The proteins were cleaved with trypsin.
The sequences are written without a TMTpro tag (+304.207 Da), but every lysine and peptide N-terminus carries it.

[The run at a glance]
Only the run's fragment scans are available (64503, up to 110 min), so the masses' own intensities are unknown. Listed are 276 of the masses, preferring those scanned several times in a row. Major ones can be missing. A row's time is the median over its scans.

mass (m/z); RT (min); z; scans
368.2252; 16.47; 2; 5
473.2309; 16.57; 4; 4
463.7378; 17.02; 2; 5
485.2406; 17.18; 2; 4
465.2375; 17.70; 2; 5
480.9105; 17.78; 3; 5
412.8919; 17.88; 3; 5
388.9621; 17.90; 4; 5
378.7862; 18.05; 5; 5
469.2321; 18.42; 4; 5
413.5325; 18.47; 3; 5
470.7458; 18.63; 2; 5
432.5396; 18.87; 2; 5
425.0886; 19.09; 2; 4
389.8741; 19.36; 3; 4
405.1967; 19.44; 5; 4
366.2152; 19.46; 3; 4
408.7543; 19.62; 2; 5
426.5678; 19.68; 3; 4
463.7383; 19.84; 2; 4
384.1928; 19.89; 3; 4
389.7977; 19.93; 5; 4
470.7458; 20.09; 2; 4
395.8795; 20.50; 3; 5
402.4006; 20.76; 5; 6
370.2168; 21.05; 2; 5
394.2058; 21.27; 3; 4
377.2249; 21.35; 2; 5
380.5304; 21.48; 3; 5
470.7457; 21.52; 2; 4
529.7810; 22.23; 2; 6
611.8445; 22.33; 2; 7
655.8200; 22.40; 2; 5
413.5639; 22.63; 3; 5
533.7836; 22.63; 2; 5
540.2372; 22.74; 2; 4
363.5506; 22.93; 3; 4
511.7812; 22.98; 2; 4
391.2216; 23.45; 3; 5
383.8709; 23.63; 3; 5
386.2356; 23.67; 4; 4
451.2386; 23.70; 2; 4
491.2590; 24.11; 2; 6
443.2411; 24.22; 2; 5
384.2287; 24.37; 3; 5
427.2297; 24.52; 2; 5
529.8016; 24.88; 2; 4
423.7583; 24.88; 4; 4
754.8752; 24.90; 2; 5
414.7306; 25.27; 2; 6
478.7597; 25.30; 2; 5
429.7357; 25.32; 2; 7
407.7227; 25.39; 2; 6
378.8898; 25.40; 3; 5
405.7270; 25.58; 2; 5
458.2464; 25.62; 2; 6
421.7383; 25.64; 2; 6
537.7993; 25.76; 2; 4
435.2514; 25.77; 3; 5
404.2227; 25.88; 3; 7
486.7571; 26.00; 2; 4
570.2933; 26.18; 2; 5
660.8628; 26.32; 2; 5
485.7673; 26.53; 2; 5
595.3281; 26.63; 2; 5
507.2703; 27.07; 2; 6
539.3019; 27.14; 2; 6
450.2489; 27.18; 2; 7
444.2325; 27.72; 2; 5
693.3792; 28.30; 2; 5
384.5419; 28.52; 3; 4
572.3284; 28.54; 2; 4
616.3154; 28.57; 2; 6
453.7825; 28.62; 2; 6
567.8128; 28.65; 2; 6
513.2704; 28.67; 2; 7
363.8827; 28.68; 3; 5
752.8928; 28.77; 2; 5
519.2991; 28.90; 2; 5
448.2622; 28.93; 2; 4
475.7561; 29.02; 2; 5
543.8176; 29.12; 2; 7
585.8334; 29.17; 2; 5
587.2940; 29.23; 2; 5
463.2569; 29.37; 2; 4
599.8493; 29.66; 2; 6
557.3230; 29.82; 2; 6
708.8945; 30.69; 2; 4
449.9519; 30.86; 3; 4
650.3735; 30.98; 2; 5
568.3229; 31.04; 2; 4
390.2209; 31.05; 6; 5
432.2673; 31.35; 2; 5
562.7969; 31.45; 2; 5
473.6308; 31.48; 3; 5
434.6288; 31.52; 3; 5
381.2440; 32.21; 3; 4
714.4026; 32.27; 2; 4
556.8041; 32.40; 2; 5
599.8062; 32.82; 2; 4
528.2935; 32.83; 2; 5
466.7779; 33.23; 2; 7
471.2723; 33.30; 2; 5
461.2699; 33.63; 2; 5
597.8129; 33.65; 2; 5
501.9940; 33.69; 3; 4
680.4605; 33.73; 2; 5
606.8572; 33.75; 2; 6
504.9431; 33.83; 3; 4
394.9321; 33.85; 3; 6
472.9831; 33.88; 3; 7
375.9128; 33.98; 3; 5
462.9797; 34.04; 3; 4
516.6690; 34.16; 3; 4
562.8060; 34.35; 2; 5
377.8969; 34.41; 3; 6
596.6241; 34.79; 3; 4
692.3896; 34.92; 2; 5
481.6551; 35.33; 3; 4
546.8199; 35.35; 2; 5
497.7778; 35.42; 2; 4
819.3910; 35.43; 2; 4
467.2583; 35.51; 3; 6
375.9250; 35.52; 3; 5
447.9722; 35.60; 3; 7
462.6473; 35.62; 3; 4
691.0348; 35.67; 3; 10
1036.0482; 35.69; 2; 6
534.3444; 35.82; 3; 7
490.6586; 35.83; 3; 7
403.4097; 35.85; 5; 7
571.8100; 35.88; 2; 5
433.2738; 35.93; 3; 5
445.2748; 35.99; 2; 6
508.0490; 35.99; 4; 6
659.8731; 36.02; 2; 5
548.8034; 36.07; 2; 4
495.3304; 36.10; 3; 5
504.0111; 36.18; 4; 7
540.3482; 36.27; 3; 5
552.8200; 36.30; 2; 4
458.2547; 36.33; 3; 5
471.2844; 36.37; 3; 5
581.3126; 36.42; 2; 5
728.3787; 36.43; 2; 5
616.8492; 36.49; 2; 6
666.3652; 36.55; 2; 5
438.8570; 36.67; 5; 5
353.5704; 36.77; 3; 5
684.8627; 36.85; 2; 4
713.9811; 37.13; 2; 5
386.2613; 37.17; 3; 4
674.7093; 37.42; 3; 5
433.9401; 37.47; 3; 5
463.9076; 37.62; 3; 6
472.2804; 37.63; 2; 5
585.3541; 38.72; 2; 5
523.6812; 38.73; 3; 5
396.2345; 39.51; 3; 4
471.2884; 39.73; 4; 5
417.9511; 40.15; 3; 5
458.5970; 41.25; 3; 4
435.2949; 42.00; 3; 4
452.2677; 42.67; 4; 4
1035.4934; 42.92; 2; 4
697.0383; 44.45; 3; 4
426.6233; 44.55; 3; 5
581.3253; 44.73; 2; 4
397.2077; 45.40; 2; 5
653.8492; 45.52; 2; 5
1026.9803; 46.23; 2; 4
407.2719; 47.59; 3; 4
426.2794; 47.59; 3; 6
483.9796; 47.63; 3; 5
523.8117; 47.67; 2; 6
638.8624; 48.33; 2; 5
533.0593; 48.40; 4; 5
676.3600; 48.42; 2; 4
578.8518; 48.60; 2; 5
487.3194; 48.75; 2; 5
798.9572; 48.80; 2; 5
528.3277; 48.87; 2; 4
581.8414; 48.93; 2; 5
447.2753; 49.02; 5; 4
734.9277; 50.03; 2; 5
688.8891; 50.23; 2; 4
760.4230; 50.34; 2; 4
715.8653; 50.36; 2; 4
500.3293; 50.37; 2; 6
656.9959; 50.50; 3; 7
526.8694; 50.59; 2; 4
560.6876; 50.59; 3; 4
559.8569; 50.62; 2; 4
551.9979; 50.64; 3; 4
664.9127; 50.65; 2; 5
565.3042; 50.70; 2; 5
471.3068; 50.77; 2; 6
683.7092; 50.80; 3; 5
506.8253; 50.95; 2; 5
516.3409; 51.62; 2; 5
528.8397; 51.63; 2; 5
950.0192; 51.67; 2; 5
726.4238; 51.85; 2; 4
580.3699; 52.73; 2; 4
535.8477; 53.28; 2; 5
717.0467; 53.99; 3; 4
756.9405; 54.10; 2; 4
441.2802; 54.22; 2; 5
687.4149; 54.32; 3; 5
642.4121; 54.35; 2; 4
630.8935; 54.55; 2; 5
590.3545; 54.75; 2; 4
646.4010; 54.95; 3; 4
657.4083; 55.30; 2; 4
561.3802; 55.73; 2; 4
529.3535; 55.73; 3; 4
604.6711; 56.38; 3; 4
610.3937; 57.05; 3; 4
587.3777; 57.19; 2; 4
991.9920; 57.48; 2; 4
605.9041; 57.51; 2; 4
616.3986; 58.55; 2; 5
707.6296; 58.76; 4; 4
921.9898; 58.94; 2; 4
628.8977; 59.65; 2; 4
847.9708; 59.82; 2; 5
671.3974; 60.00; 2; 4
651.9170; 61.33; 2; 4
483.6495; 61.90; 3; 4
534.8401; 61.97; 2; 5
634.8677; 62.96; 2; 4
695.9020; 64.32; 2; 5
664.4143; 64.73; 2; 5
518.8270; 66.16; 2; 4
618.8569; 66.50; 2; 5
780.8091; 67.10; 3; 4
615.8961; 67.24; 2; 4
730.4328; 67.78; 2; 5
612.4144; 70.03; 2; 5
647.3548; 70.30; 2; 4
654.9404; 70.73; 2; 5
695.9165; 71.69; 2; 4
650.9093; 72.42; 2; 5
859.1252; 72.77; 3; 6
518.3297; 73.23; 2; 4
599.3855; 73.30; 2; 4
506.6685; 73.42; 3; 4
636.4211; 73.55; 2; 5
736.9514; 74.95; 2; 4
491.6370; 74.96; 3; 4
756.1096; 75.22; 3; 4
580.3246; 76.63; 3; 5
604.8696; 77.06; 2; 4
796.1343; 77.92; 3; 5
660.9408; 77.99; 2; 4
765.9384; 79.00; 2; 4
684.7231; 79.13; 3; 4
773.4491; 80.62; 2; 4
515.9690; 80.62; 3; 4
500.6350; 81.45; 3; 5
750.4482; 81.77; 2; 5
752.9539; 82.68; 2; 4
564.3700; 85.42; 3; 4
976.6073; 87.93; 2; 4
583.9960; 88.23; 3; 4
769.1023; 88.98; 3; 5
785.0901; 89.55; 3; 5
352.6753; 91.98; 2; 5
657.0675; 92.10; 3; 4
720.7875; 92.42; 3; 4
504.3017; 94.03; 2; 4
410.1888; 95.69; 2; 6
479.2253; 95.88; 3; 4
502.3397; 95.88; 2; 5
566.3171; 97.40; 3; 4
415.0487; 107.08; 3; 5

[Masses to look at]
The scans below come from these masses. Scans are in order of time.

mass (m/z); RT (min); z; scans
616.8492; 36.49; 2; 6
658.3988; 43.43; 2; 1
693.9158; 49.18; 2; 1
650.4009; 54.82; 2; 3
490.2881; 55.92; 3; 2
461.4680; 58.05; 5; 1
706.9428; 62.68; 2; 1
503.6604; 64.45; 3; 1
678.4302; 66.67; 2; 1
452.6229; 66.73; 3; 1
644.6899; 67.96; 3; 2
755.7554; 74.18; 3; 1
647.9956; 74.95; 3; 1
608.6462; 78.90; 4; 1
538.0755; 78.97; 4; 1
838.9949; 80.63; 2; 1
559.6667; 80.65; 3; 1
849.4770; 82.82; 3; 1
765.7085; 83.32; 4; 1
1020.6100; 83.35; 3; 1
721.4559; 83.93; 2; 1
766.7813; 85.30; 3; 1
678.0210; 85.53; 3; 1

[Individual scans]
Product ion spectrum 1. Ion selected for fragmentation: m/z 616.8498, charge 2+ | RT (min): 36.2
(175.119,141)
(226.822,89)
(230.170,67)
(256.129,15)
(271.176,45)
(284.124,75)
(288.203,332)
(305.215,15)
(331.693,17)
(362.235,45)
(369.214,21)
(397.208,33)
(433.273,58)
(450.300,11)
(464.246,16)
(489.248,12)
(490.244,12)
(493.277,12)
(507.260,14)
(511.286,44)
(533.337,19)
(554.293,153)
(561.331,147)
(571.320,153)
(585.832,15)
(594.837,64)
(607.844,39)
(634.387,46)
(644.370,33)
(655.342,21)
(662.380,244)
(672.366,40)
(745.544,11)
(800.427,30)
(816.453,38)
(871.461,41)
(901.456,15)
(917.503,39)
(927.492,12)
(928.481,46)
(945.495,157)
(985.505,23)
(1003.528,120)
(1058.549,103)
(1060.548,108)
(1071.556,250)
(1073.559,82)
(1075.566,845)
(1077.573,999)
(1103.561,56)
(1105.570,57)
Putative IDs:
#1 GAQTPGELR, probability 99%
Fragment matches:
m/z 175.12: y1
m/z 256.13: internal-TPG
m/z 271.18: y2-NH3
m/z 284.12: internal-PGE
m/z 288.20: y2
m/z 305.22: whole tag
m/z 362.24: b1
m/z 397.21: internal-PGEL
m/z 433.27: b2
m/z 533.34: a3
m/z 554.29: y5-NH3
m/z 561.33: b3
m/z 571.32: y5
m/z 607.84: p-H2O++
m/z 634.39: a4
m/z 644.37: b4-H2O
m/z 655.34: y6-NH3
m/z 662.38: b4
m/z 672.37: y6
m/z 800.43: y7
m/z 816.45: b6
m/z 871.46: y8
m/z 917.50: a7
m/z 927.49: b7-H2O
m/z 945.50: b7

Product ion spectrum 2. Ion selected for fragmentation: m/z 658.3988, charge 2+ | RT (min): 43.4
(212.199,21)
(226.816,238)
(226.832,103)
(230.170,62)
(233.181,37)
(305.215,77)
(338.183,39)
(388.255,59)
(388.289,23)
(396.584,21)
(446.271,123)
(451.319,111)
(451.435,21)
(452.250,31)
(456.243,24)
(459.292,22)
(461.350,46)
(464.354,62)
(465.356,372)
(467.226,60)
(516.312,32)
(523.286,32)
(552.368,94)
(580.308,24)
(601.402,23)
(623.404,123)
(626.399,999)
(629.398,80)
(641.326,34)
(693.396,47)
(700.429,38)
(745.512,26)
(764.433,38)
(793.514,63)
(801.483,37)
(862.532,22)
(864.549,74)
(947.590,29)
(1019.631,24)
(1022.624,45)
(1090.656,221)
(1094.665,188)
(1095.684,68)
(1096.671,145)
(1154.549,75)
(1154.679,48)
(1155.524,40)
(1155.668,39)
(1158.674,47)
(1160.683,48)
Putative IDs:
#1 M(+15.99)AGIATK, probability 99%
Fragment matches:
m/z 305.22: whole tag
m/z 388.26: y5-H2O++
m/z 451.32: y1
m/z 452.25: b1
m/z 459.29: b2-CH4SO
m/z 516.31: b3-CH4SO
m/z 523.29: b2
m/z 552.37: y2
m/z 580.31: b3
m/z 623.40: y3
m/z 626.40: p-CH4SO++
m/z 629.40: b4-CH4SO
m/z 693.40: b4
m/z 700.43: b5-CH4SO
m/z 764.43: b5
m/z 793.51: y5
m/z 801.48: b6-CH4SO
m/z 864.55: y6

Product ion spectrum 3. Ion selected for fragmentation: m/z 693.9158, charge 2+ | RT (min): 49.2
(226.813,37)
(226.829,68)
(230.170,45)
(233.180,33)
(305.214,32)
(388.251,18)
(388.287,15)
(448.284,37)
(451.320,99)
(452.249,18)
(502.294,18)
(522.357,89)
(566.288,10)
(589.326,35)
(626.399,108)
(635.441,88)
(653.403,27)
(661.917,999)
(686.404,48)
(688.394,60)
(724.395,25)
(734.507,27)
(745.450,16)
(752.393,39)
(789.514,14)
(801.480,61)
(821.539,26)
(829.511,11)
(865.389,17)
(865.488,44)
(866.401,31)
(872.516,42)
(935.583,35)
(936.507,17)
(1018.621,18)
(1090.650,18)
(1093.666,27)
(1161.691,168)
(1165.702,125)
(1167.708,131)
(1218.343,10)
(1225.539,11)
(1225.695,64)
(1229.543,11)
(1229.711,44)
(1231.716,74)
Putative IDs:
#1 M(+15.99)NSVLAK, probability 99%
Fragment matches:
m/z 305.21: whole tag
m/z 451.32: y1
m/z 452.25: b1
m/z 502.29: b2-CH4SO
m/z 522.36: y2
m/z 566.29: b2
m/z 589.33: b3-CH4SO
m/z 635.44: y3
m/z 661.92: p-CH4SO++
m/z 688.39: b4-CH4SO
m/z 724.40: a4
m/z 734.51: y4
m/z 752.39: b4
m/z 801.48: b5-CH4SO
m/z 821.54: y5
m/z 872.52: b6-CH4SO
m/z 935.58: y6
m/z 936.51: b6

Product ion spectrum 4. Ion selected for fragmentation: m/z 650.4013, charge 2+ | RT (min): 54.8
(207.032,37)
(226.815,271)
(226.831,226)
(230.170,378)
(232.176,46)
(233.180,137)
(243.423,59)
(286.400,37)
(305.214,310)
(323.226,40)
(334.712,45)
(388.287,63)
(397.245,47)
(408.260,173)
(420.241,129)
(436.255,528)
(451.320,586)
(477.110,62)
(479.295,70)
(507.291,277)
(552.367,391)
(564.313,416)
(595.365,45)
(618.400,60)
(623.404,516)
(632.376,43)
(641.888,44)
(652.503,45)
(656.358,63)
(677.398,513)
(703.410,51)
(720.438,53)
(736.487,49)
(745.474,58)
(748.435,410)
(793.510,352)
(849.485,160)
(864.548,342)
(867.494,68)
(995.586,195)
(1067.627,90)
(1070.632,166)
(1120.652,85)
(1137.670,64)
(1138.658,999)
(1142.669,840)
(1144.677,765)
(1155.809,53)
Compared with scan 2, this peptide measures about 16.00 Da lighter. Recurring here: scan 2's y1, y2, y3, y5 and y6. Moved by the same mass: scan 2's b1 to 436.26, b2 to 507.29, b3 to 564.31, b4 to 677.40, b5 to 748.44.
Putative IDs:
#1 MAGIATK, probability 99%
Fragment matches:
m/z 305.21: whole tag
m/z 408.26: a1
m/z 436.26: b1
m/z 451.32: y1
m/z 479.30: a2
m/z 507.29: b2
m/z 552.37: y2
m/z 564.31: b3
m/z 623.40: y3
m/z 641.89: p-NH3++
m/z 677.40: b4
m/z 720.44: a5
m/z 736.49: y4
m/z 748.44: b5
m/z 793.51: y5
m/z 849.49: b6
m/z 864.55: y6

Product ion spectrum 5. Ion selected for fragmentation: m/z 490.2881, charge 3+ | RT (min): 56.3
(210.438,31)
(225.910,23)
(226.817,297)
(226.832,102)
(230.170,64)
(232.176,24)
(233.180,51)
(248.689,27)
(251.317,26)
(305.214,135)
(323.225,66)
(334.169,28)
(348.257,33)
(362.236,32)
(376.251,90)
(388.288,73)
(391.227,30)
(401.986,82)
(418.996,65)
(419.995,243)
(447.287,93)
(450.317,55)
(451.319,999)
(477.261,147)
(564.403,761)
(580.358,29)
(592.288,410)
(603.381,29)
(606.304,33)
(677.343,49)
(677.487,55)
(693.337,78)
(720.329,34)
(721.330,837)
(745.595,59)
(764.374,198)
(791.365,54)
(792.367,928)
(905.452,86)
Putative IDs:
#1 GDDEAILK, probability 99%
Fragment matches:
m/z 305.21: whole tag
m/z 362.24: b1
m/z 451.32: y1
m/z 477.26: b2
m/z 564.40: y2
m/z 592.29: b3
m/z 677.49: y3
m/z 693.34: a4
m/z 721.33: b4
m/z 764.37: a5
m/z 792.37: b5
m/z 905.45: b6

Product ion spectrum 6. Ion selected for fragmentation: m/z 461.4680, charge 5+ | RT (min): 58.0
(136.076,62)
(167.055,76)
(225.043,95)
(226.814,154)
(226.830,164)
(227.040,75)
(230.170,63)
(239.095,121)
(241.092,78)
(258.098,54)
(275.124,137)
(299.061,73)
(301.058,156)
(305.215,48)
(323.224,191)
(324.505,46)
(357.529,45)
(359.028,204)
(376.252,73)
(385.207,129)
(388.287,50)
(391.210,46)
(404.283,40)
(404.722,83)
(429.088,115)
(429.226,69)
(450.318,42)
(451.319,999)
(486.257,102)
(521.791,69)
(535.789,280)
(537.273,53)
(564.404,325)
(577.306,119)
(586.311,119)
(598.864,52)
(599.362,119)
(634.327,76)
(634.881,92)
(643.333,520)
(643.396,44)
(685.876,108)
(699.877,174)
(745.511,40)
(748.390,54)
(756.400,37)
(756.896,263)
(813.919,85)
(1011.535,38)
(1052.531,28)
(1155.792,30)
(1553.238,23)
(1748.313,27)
Putative IDs:
#1 HHQTYVTNLNNLIK, probability 99%
Fragment matches:
m/z 136.08: imm(Y)
m/z 305.22: whole tag
m/z 324.51: b5+++
m/z 357.53: b6+++
m/z 391.21: b7+++
m/z 404.72: b4++
m/z 429.23: b8+++
m/z 451.32: y1
m/z 486.26: b5++
m/z 535.79: b6++
m/z 564.40: y2
m/z 577.31: b7-H2O++
m/z 586.31: b7++
m/z 634.33: b8-H2O++
m/z 643.33: b8++
m/z 699.88: b9++
m/z 748.39: b10-NH3++
m/z 756.90: b10++
m/z 813.92: b11++

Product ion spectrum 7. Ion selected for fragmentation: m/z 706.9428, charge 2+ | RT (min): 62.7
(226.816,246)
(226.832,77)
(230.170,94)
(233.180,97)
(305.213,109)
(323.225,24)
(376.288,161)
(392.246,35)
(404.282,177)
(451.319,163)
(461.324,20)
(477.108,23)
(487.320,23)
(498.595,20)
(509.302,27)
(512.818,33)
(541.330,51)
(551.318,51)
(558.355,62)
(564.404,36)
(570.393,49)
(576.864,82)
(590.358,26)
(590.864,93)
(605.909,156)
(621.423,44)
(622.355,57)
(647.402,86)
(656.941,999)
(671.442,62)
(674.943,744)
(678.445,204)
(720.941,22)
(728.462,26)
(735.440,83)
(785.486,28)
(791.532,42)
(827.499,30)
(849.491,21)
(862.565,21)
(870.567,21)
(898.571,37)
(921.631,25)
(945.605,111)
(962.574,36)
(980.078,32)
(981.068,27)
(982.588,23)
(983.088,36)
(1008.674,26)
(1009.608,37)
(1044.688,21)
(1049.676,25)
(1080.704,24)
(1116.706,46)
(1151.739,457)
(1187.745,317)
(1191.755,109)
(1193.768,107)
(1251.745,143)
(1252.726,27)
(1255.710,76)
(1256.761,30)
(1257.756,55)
Putative IDs:
#1 VM(+15.99)AIGGLK, probability 99%
Fragment matches:
m/z 305.21: whole tag
m/z 376.29: a1
m/z 404.28: b1
m/z 451.32: y1
m/z 487.32: b2-CH4SO
m/z 551.32: b2
m/z 558.36: b3-CH4SO
m/z 564.40: y2
m/z 621.42: y3
m/z 622.36: b3
m/z 671.44: b4-CH4SO
m/z 674.94: p-CH4SO++
m/z 678.45: y4
m/z 728.46: b5-CH4SO
m/z 735.44: b4
m/z 785.49: b6-CH4SO
m/z 791.53: y5
m/z 849.49: b6
m/z 862.57: y6
m/z 898.57: b7-CH4SO
m/z 945.61: y7-CH4SO
m/z 962.57: b7
m/z 1009.61: y7

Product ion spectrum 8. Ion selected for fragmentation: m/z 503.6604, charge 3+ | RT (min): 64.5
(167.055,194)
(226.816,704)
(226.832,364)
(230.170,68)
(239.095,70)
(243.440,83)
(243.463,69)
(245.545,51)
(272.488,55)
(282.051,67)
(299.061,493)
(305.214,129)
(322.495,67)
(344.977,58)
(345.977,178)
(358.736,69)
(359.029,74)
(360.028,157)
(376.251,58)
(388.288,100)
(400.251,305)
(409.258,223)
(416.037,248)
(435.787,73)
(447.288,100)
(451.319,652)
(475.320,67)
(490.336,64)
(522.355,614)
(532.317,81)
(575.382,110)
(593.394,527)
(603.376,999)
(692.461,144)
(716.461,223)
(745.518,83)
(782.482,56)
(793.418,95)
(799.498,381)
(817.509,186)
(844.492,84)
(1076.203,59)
Putative IDs:
#1 AAGVLTVAAK, probability 99%
Fragment matches:
m/z 305.21: whole tag
m/z 376.25: b1
m/z 447.29: b2
m/z 451.32: y1
m/z 522.36: y2
m/z 575.38: y3-H2O
m/z 593.39: y3
m/z 603.38: b4
m/z 692.46: y4
m/z 716.46: b5
m/z 799.50: b6-H2O
m/z 817.51: b6

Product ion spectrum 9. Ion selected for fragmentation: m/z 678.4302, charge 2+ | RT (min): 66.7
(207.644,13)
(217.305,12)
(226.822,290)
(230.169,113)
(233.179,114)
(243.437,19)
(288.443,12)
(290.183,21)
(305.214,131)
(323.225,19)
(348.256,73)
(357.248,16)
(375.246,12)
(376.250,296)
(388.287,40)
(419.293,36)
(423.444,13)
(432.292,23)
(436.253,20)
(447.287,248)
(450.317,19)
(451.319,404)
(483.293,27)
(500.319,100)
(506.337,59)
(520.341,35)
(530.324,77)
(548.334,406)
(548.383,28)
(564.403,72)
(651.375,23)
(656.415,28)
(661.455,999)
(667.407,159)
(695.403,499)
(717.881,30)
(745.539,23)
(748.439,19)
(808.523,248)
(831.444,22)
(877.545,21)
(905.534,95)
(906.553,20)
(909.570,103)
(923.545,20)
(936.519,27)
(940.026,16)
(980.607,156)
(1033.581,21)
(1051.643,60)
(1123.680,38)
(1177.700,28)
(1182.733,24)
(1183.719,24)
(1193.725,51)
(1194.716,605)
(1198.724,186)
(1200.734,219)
Putative IDs:
#1 AATFPLK, probability 99%
Fragment matches:
m/z 305.21: whole tag
m/z 348.26: a1
m/z 376.25: b1
m/z 419.29: a2
m/z 447.29: b2
m/z 451.32: y1
m/z 520.34: a3
m/z 530.32: b3-H2O
m/z 548.33: b3
m/z 564.40: y2
m/z 661.46: y3
m/z 667.41: a4
m/z 695.40: b4
m/z 808.52: y4
m/z 877.55: a6
m/z 905.53: b6
m/z 909.57: y5
m/z 980.61: y6

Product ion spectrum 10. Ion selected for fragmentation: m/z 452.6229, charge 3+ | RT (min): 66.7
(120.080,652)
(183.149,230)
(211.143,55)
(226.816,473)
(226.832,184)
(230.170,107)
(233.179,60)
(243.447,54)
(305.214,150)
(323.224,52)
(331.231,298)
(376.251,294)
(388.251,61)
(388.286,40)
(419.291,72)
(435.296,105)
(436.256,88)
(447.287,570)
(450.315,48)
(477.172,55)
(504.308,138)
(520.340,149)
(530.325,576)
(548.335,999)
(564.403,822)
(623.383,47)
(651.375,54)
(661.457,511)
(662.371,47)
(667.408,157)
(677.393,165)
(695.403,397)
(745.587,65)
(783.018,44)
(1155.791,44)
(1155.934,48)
Same neutral mass as scan 9, at another charge and at about the same time. Recurring here: scan 9's b1, b2, b3, b4, y2 and y3.
Putative IDs:
#1 AATFPLK, probability 95%
Fragment matches:
m/z 120.08: imm(F)
m/z 183.15: internal-PL-CO
m/z 211.14: internal-PL
m/z 305.21: whole tag
m/z 331.23: y3++
m/z 376.25: b1
m/z 419.29: a2
m/z 447.29: b2
m/z 520.34: a3
m/z 530.33: b3-H2O
m/z 548.34: b3
m/z 564.40: y2
m/z 661.46: y3
m/z 667.41: a4
m/z 677.39: b4-H2O
m/z 695.40: b4

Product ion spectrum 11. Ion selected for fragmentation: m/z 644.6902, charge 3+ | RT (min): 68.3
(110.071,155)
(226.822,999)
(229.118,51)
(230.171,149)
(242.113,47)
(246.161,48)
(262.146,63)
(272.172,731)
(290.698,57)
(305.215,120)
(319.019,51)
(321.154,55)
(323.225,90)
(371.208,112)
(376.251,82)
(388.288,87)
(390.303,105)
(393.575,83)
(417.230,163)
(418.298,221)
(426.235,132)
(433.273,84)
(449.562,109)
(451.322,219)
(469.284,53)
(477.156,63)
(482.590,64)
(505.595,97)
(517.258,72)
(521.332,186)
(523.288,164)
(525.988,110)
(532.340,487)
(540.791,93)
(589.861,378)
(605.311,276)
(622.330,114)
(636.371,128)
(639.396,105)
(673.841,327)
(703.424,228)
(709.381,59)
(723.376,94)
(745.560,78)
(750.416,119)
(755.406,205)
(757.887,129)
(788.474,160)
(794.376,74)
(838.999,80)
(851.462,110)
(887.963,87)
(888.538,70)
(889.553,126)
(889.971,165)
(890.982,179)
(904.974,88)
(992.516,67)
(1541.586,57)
Putative IDs:
#1 AM(+15.99)LNTLNVGPTLDPR, probability 99%
Fragment matches:
m/z 272.17: y2
m/z 305.22: whole tag
m/z 376.25: b1
m/z 523.29: b2
m/z 636.37: b3
m/z 750.42: b4
m/z 755.41: y7
m/z 851.46: b5

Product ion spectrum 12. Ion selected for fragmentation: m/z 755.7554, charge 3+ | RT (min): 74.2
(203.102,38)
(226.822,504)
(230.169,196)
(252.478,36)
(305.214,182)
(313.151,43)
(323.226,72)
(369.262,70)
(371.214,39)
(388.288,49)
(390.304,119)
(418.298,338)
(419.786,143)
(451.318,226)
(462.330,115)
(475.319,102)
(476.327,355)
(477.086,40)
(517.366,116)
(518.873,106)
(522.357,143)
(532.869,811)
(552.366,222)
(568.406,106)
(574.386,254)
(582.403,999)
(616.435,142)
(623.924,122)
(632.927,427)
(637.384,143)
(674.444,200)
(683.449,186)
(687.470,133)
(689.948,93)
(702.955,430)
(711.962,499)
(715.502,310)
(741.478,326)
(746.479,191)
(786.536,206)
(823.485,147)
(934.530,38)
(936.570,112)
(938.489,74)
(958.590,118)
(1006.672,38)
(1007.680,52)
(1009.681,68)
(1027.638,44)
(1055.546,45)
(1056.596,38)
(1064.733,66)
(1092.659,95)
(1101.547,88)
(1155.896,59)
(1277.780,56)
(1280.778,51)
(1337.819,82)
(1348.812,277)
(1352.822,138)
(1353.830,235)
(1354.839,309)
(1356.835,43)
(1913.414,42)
Putative IDs:
#1 LVVVPNTHYWDN(+0.98)AK, probability 99%
Fragment matches:
m/z 305.21: whole tag
m/z 390.30: a1
m/z 418.30: b1
m/z 451.32: y1
m/z 517.37: b2
m/z 522.36: y2
m/z 616.44: b3
m/z 637.38: y3
m/z 715.50: b4
m/z 938.49: y5
m/z 1027.64: b7
m/z 1101.55: y6

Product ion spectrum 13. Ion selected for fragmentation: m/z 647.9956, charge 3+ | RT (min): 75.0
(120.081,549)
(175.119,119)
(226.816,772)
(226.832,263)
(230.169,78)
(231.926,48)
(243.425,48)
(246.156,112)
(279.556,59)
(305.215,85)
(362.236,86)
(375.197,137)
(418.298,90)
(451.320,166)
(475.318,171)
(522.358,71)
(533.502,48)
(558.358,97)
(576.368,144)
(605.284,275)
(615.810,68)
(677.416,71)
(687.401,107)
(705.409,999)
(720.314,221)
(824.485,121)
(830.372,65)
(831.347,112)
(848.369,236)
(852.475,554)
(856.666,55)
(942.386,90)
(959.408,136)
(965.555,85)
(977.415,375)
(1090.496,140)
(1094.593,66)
Putative IDs:
#1 GITEFIEQDTEEAR, probability 99%
Fragment matches:
m/z 120.08: imm(F)
m/z 175.12: y1
m/z 246.16: y2
m/z 305.22: whole tag
m/z 362.24: b1
m/z 375.20: y3
m/z 475.32: b2
m/z 558.36: b3-H2O
m/z 576.37: b3
m/z 605.28: y5
m/z 677.42: a4
m/z 687.40: b4-H2O
m/z 705.41: b4
m/z 720.31: y6
m/z 824.49: a5
m/z 831.35: y7-NH3
m/z 848.37: y7
m/z 852.48: b5
m/z 959.41: y8-H2O
m/z 965.56: b6
m/z 977.42: y8
m/z 1090.50: y9
m/z 1094.59: b7

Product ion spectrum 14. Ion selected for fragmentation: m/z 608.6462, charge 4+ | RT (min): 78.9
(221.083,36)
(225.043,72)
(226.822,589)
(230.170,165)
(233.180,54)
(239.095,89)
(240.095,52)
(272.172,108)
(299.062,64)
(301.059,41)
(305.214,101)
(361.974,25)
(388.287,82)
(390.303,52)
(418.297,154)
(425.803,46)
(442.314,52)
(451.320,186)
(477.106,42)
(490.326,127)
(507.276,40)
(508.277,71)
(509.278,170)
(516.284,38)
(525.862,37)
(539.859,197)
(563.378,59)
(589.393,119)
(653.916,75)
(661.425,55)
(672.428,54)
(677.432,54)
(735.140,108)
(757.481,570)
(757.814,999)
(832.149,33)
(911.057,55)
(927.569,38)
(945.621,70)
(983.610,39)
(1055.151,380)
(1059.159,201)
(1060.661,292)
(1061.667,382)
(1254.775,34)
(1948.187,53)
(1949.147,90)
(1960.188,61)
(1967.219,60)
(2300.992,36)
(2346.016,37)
Putative IDs:
#1 LKEVVEELKK, probability 99%
Fragment matches:
m/z 305.21: whole tag
m/z 390.30: a1
m/z 418.30: b1
m/z 425.80: b2++
m/z 442.31: y2++
m/z 451.32: y1
m/z 490.33: b3++
m/z 539.86: b4++
m/z 563.38: y4++
m/z 589.39: b5++
m/z 653.92: b6++
m/z 661.43: internal-KEV
m/z 677.43: y6++

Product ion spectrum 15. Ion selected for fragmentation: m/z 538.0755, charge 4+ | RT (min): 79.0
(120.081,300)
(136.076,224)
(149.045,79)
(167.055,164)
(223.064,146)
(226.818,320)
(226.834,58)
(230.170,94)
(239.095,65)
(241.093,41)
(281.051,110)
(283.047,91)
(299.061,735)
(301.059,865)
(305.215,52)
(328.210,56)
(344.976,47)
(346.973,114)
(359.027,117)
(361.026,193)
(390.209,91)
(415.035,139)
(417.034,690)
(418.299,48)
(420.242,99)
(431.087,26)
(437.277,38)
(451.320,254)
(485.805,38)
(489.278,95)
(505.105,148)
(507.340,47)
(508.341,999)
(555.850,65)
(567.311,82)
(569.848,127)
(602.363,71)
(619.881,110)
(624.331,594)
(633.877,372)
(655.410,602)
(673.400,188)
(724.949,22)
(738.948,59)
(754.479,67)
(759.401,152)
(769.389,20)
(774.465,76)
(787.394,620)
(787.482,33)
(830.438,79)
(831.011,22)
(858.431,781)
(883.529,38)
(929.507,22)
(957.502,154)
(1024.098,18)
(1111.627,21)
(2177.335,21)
Putative IDs:
#1 ALDIRPPAQPLALVSGAR, probability 90%
Fragment matches:
m/z 305.22: whole tag
m/z 390.21: y4
m/z 437.28: b5++
m/z 485.81: b6++
m/z 489.28: y5
m/z 569.85: b8++
m/z 602.36: y6
m/z 633.88: b9++
m/z 673.40: y7
m/z 738.95: b11++
m/z 774.47: b12++
m/z 831.01: b13++
m/z 883.53: y9
Probable second peptide in the scan: DFGYAVFGK, 3+, precursor 537.97. Ions: y1 451.32, y2 508.34, b2 567.31, b3 624.33, y3 655.41, y4 754.48, b4 787.39, b5 858.43, b6 957.50

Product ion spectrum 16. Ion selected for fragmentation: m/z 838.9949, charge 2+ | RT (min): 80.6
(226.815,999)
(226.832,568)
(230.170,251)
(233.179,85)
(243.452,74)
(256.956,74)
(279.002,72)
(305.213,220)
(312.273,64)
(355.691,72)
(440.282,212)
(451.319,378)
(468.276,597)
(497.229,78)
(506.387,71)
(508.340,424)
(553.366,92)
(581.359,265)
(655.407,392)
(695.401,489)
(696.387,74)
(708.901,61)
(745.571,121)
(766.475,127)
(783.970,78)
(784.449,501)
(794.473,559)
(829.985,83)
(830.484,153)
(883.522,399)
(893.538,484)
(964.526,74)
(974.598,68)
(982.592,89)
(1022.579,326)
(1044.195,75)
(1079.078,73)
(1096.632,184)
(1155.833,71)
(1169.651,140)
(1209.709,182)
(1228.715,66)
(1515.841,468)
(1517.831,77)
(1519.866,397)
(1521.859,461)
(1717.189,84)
Putative IDs:
#1 YLNVVEFGK, probability 99%
Fragment matches:
m/z 305.21: whole tag
m/z 440.28: a1
m/z 451.32: y1
m/z 468.28: b1
m/z 508.34: y2
m/z 553.37: a2
m/z 581.36: b2
m/z 655.41: y3
m/z 695.40: b3
m/z 766.48: a4
m/z 784.45: y4
m/z 794.47: b4
m/z 829.99: p-H2O++
m/z 830.48: p-NH3++
m/z 883.52: y5
m/z 893.54: b5
m/z 982.59: y6
m/z 1022.58: b6
m/z 1096.63: y7
m/z 1169.65: b7
m/z 1209.71: y8

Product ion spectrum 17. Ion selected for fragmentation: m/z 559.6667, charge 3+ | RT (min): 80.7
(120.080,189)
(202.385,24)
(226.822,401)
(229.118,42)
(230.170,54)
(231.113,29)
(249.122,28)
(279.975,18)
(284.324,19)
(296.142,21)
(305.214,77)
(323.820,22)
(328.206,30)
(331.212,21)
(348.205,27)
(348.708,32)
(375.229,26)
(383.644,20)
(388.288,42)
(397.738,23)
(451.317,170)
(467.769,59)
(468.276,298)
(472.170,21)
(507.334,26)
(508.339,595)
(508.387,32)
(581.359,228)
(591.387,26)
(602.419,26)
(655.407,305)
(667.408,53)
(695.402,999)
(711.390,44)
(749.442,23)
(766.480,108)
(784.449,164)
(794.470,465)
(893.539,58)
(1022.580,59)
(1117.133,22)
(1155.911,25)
Same neutral mass as scan 16, at another charge and at about the same time. Recurring here: scan 16's b3, b4, b5, b6, y1, y2, y3 and y4.
Putative IDs:
#1 YLNVVEFGK, probability 99%
Fragment matches:
m/z 120.08: imm(F)
m/z 229.12: internal-VE
m/z 305.21: whole tag
m/z 328.21: y3++
m/z 451.32: y1
m/z 468.28: b1
m/z 508.34: y2
m/z 581.36: b2
m/z 655.41: y3
m/z 667.41: a3
m/z 695.40: b3
m/z 766.48: a4
m/z 784.45: y4
m/z 794.47: b4
m/z 893.54: b5
m/z 1022.58: b6

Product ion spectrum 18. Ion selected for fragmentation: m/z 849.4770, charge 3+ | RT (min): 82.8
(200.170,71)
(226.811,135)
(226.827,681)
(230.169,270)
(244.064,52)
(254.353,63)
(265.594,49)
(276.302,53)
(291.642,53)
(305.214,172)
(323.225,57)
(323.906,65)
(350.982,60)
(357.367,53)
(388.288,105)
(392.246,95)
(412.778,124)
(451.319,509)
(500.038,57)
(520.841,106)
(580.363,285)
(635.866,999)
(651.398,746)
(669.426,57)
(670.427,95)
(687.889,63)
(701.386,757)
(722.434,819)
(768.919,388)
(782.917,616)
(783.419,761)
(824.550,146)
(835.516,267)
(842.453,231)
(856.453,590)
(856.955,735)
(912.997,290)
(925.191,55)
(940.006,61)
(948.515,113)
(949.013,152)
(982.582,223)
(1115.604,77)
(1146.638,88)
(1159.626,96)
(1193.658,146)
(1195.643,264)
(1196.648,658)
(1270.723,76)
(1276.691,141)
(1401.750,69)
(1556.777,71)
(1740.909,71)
Putative IDs:
#1 SKPFSDMYFLAAEK, probability 99%
Fragment matches:
m/z 305.21: whole tag
m/z 392.25: b1
m/z 412.78: b2++
m/z 451.32: y1
m/z 580.36: y2
m/z 635.87: b6++
m/z 651.40: y3
m/z 701.39: b7++
m/z 722.43: y4
m/z 782.92: b8++
m/z 783.42: b8++ 13C
m/z 824.55: b2
m/z 835.52: y5
m/z 856.45: b9++
m/z 856.96: b9++ 13C
m/z 913.00: b10++
m/z 940.01: b11-NH3++
m/z 948.52: b11++
m/z 949.01: b11++ 13C
m/z 982.58: y6
m/z 1270.72: b6
m/z 1276.69: y8
m/z 1401.75: b7

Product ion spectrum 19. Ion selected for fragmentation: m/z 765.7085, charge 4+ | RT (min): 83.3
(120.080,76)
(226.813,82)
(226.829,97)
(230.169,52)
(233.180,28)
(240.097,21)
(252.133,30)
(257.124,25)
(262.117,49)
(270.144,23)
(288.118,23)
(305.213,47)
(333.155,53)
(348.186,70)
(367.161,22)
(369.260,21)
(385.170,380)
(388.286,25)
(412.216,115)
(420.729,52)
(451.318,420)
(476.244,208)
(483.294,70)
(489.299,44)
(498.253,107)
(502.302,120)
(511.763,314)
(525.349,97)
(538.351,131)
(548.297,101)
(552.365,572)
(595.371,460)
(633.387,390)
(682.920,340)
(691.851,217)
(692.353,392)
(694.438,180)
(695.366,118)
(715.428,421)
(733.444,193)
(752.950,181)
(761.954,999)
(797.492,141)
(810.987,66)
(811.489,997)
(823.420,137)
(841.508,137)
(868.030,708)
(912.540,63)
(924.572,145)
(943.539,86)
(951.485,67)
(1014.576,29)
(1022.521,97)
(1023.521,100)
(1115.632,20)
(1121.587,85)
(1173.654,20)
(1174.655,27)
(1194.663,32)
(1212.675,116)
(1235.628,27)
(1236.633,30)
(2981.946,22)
Putative IDs:
#1 KLAQSEVTGVLLPTADLYTK, probability 99%
Fragment matches:
m/z 252.13: internal-PTA-H2O
m/z 270.14: internal-PTA
m/z 288.12: internal-TAD
m/z 305.21: whole tag
m/z 369.26: b1++
m/z 385.17: internal-PTAD
m/z 451.32: y1
m/z 498.25: internal-PTADL
m/z 525.35: b4++
m/z 552.37: y2
m/z 633.39: b6++
m/z 682.92: b7++
m/z 715.43: y3
m/z 733.44: b8++
m/z 752.95: b9-H2O++
m/z 761.95: b9++
m/z 811.49: b10++
m/z 868.03: b11++
m/z 924.57: b12++
m/z 943.54: y5
m/z 1014.58: y6
m/z 1194.66: y8-H2O
m/z 1212.68: y8

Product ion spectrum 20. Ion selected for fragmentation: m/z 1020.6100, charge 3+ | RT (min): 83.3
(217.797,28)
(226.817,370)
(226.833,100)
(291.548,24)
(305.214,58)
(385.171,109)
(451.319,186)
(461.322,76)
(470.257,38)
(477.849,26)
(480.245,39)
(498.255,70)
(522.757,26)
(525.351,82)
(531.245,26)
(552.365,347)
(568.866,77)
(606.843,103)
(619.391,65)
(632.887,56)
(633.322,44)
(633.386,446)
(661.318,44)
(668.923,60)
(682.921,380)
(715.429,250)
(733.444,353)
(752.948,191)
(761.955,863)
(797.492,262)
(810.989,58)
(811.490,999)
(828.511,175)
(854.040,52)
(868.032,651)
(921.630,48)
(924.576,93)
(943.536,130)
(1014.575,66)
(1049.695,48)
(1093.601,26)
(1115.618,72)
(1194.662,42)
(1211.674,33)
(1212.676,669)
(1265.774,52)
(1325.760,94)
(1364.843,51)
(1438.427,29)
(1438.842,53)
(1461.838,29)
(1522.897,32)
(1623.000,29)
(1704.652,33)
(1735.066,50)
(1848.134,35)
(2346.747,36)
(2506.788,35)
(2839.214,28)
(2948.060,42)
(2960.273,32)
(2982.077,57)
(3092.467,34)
The same neutral mass as scan 19, in a different charge state and at about the same time. Recurring here: scan 19's b11++, b12++, y1, y2, y3, y5, y6 and y8.
Putative IDs:
#1 KLAQSEVTGVLLPTADLYTK, probability 99%
Fragment matches:
m/z 305.21: whole tag
m/z 385.17: internal-PTAD
m/z 451.32: y1
m/z 461.32: b3++
m/z 498.26: internal-PTADL
m/z 525.35: b4++
m/z 552.37: y2
m/z 568.87: b5++
m/z 606.84: y8++
m/z 633.39: b6++
m/z 661.32: internal-PTADLY
m/z 682.92: b7++
m/z 715.43: y3
m/z 733.44: b8++
m/z 752.95: b9-H2O++
m/z 761.96: b9++
m/z 811.49: b10++
m/z 828.51: y4
m/z 868.03: b11++
m/z 921.63: b3
m/z 924.58: b12++
m/z 943.54: y5
m/z 1014.58: y6
m/z 1049.70: b4
m/z 1115.62: y7
m/z 1194.66: y8-H2O
m/z 1212.68: y8
m/z 1265.77: b6
m/z 1325.76: y9
m/z 1364.84: b7
m/z 1438.84: y10
m/z 1522.90: b9
m/z 1735.07: b11
m/z 1848.13: b12

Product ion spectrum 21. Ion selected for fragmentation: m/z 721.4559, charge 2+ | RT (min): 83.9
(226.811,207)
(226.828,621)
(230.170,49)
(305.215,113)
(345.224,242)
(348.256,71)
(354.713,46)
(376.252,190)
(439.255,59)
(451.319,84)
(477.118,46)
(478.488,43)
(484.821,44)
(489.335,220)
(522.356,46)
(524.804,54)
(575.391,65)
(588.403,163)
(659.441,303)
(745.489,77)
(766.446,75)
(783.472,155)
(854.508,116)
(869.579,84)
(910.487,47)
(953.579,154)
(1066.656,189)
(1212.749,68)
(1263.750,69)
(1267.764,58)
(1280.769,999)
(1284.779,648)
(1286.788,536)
Putative IDs:
#1 ALVAPLVEGLR, probability 99%
Fragment matches:
m/z 305.22: whole tag
m/z 345.22: y3
m/z 348.26: a1
m/z 376.25: b1
m/z 439.26: internal-PLVE
m/z 489.34: b2
m/z 588.40: b3
m/z 659.44: b4
m/z 766.45: y7-NH3
m/z 783.47: y7
m/z 854.51: y8
m/z 869.58: b6
m/z 953.58: y9
m/z 1066.66: y10

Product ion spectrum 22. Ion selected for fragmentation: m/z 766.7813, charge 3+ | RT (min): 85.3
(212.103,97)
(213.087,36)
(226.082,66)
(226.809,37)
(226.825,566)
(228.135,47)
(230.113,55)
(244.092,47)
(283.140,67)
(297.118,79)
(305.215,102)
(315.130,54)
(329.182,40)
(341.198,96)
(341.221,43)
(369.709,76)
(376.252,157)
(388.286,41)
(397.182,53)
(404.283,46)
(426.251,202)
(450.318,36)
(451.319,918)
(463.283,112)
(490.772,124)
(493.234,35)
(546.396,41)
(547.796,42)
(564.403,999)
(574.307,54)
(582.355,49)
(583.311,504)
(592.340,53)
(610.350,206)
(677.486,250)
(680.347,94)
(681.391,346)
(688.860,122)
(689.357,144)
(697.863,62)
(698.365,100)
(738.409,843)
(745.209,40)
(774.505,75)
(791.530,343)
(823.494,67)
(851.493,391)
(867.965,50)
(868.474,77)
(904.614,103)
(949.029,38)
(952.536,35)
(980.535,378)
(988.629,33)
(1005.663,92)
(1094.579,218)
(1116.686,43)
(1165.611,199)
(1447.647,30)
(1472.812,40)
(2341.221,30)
Putative IDs:
#1 ASFAGLENAQTLNLLK, probability 99%
Fragment matches:
m/z 212.10: internal-QT-H2O
m/z 226.08: internal-EN-H2O
m/z 228.14: internal-LN
m/z 230.11: internal-QT
m/z 244.09: internal-EN
m/z 297.12: internal-ENA-H2O
m/z 305.22: whole tag
m/z 315.13: internal-ENA
m/z 329.18: internal-TLN
m/z 341.22: internal-LNL
m/z 376.25: b1
m/z 451.32: y1
m/z 463.28: b2
m/z 546.40: y2-H2O
m/z 564.40: y2
m/z 582.36: a3
m/z 592.34: b3-H2O
m/z 610.35: b3
m/z 677.49: y3
m/z 681.39: b4
m/z 738.41: b5
m/z 774.51: y4-NH3
m/z 791.53: y4
m/z 823.49: a6
m/z 851.49: b6
m/z 904.61: y5
m/z 952.54: a7
m/z 980.54: b7
m/z 988.63: y6-NH3
m/z 1005.66: y6
m/z 1094.58: b8
m/z 1116.69: y7-NH3
m/z 1165.61: b9

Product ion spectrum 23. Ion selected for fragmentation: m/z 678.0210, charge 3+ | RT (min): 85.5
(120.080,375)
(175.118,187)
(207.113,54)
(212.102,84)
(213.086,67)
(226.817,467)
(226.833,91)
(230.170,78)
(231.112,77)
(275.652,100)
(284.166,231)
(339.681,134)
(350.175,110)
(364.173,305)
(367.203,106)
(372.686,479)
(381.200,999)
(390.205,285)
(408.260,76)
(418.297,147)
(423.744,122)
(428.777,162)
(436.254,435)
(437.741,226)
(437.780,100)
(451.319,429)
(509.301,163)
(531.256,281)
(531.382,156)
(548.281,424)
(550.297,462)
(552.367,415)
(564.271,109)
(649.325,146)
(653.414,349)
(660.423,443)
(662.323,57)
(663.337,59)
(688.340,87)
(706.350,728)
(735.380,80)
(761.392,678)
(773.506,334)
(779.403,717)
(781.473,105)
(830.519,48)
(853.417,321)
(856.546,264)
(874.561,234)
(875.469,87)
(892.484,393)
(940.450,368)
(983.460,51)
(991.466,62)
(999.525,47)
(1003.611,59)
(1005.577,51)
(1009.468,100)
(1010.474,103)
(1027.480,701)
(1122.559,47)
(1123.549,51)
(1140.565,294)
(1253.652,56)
Putative IDs:
#1 MNQTLLSSFGTPFER, probability 99%
Fragment matches:
m/z 120.08: imm(F)
m/z 175.12: y1
m/z 408.26: a1
m/z 436.25: b1
m/z 531.26: y4-NH3
m/z 548.28: y4
m/z 550.30: b2
m/z 649.33: y5
m/z 688.34: y6-H2O
m/z 706.35: y6
m/z 761.39: b4-H2O
m/z 779.40: b4
m/z 853.42: y7
m/z 892.48: b5
m/z 940.45: y8
m/z 1005.58: b6
m/z 1009.47: y9-H2O
m/z 1010.47: y9-H2O 13C
m/z 1027.48: y9
m/z 1122.56: y10-H2O
m/z 1123.55: y10-NH3
m/z 1140.57: y10
m/z 1253.65: y11

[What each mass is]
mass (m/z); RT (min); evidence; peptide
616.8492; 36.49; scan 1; GAQTPGELR
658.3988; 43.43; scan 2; M(+15.99)AGIATK
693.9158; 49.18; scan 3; M(+15.99)NSVLAK
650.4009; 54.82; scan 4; MAGIATK
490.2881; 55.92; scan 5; GDDEAILK
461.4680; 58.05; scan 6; HHQTYVTNLNNLIK
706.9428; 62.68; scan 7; VM(+15.99)AIGGLK
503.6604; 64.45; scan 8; AAGVLTVAAK
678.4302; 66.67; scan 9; AATFPLK
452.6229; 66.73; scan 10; AATFPLK
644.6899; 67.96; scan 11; AM(+15.99)LNTLNVGPTLDPR
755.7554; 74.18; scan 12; LVVVPNTHYWDN(+0.98)AK
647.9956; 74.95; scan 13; GITEFIEQDTEEAR
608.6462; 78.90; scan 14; LKEVVEELKK
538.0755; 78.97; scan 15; ALDIRPPAQPLALVSGAR
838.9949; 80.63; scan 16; YLNVVEFGK
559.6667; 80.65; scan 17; YLNVVEFGK
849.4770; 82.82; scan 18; SKPFSDMYFLAAEK
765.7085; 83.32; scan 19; KLAQSEVTGVLLPTADLYTK
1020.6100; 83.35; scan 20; KLAQSEVTGVLLPTADLYTK
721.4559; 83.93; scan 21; ALVAPLVEGLR
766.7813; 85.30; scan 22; ASFAGLENAQTLNLLK
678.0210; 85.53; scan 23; MNQTLLSSFGTPFER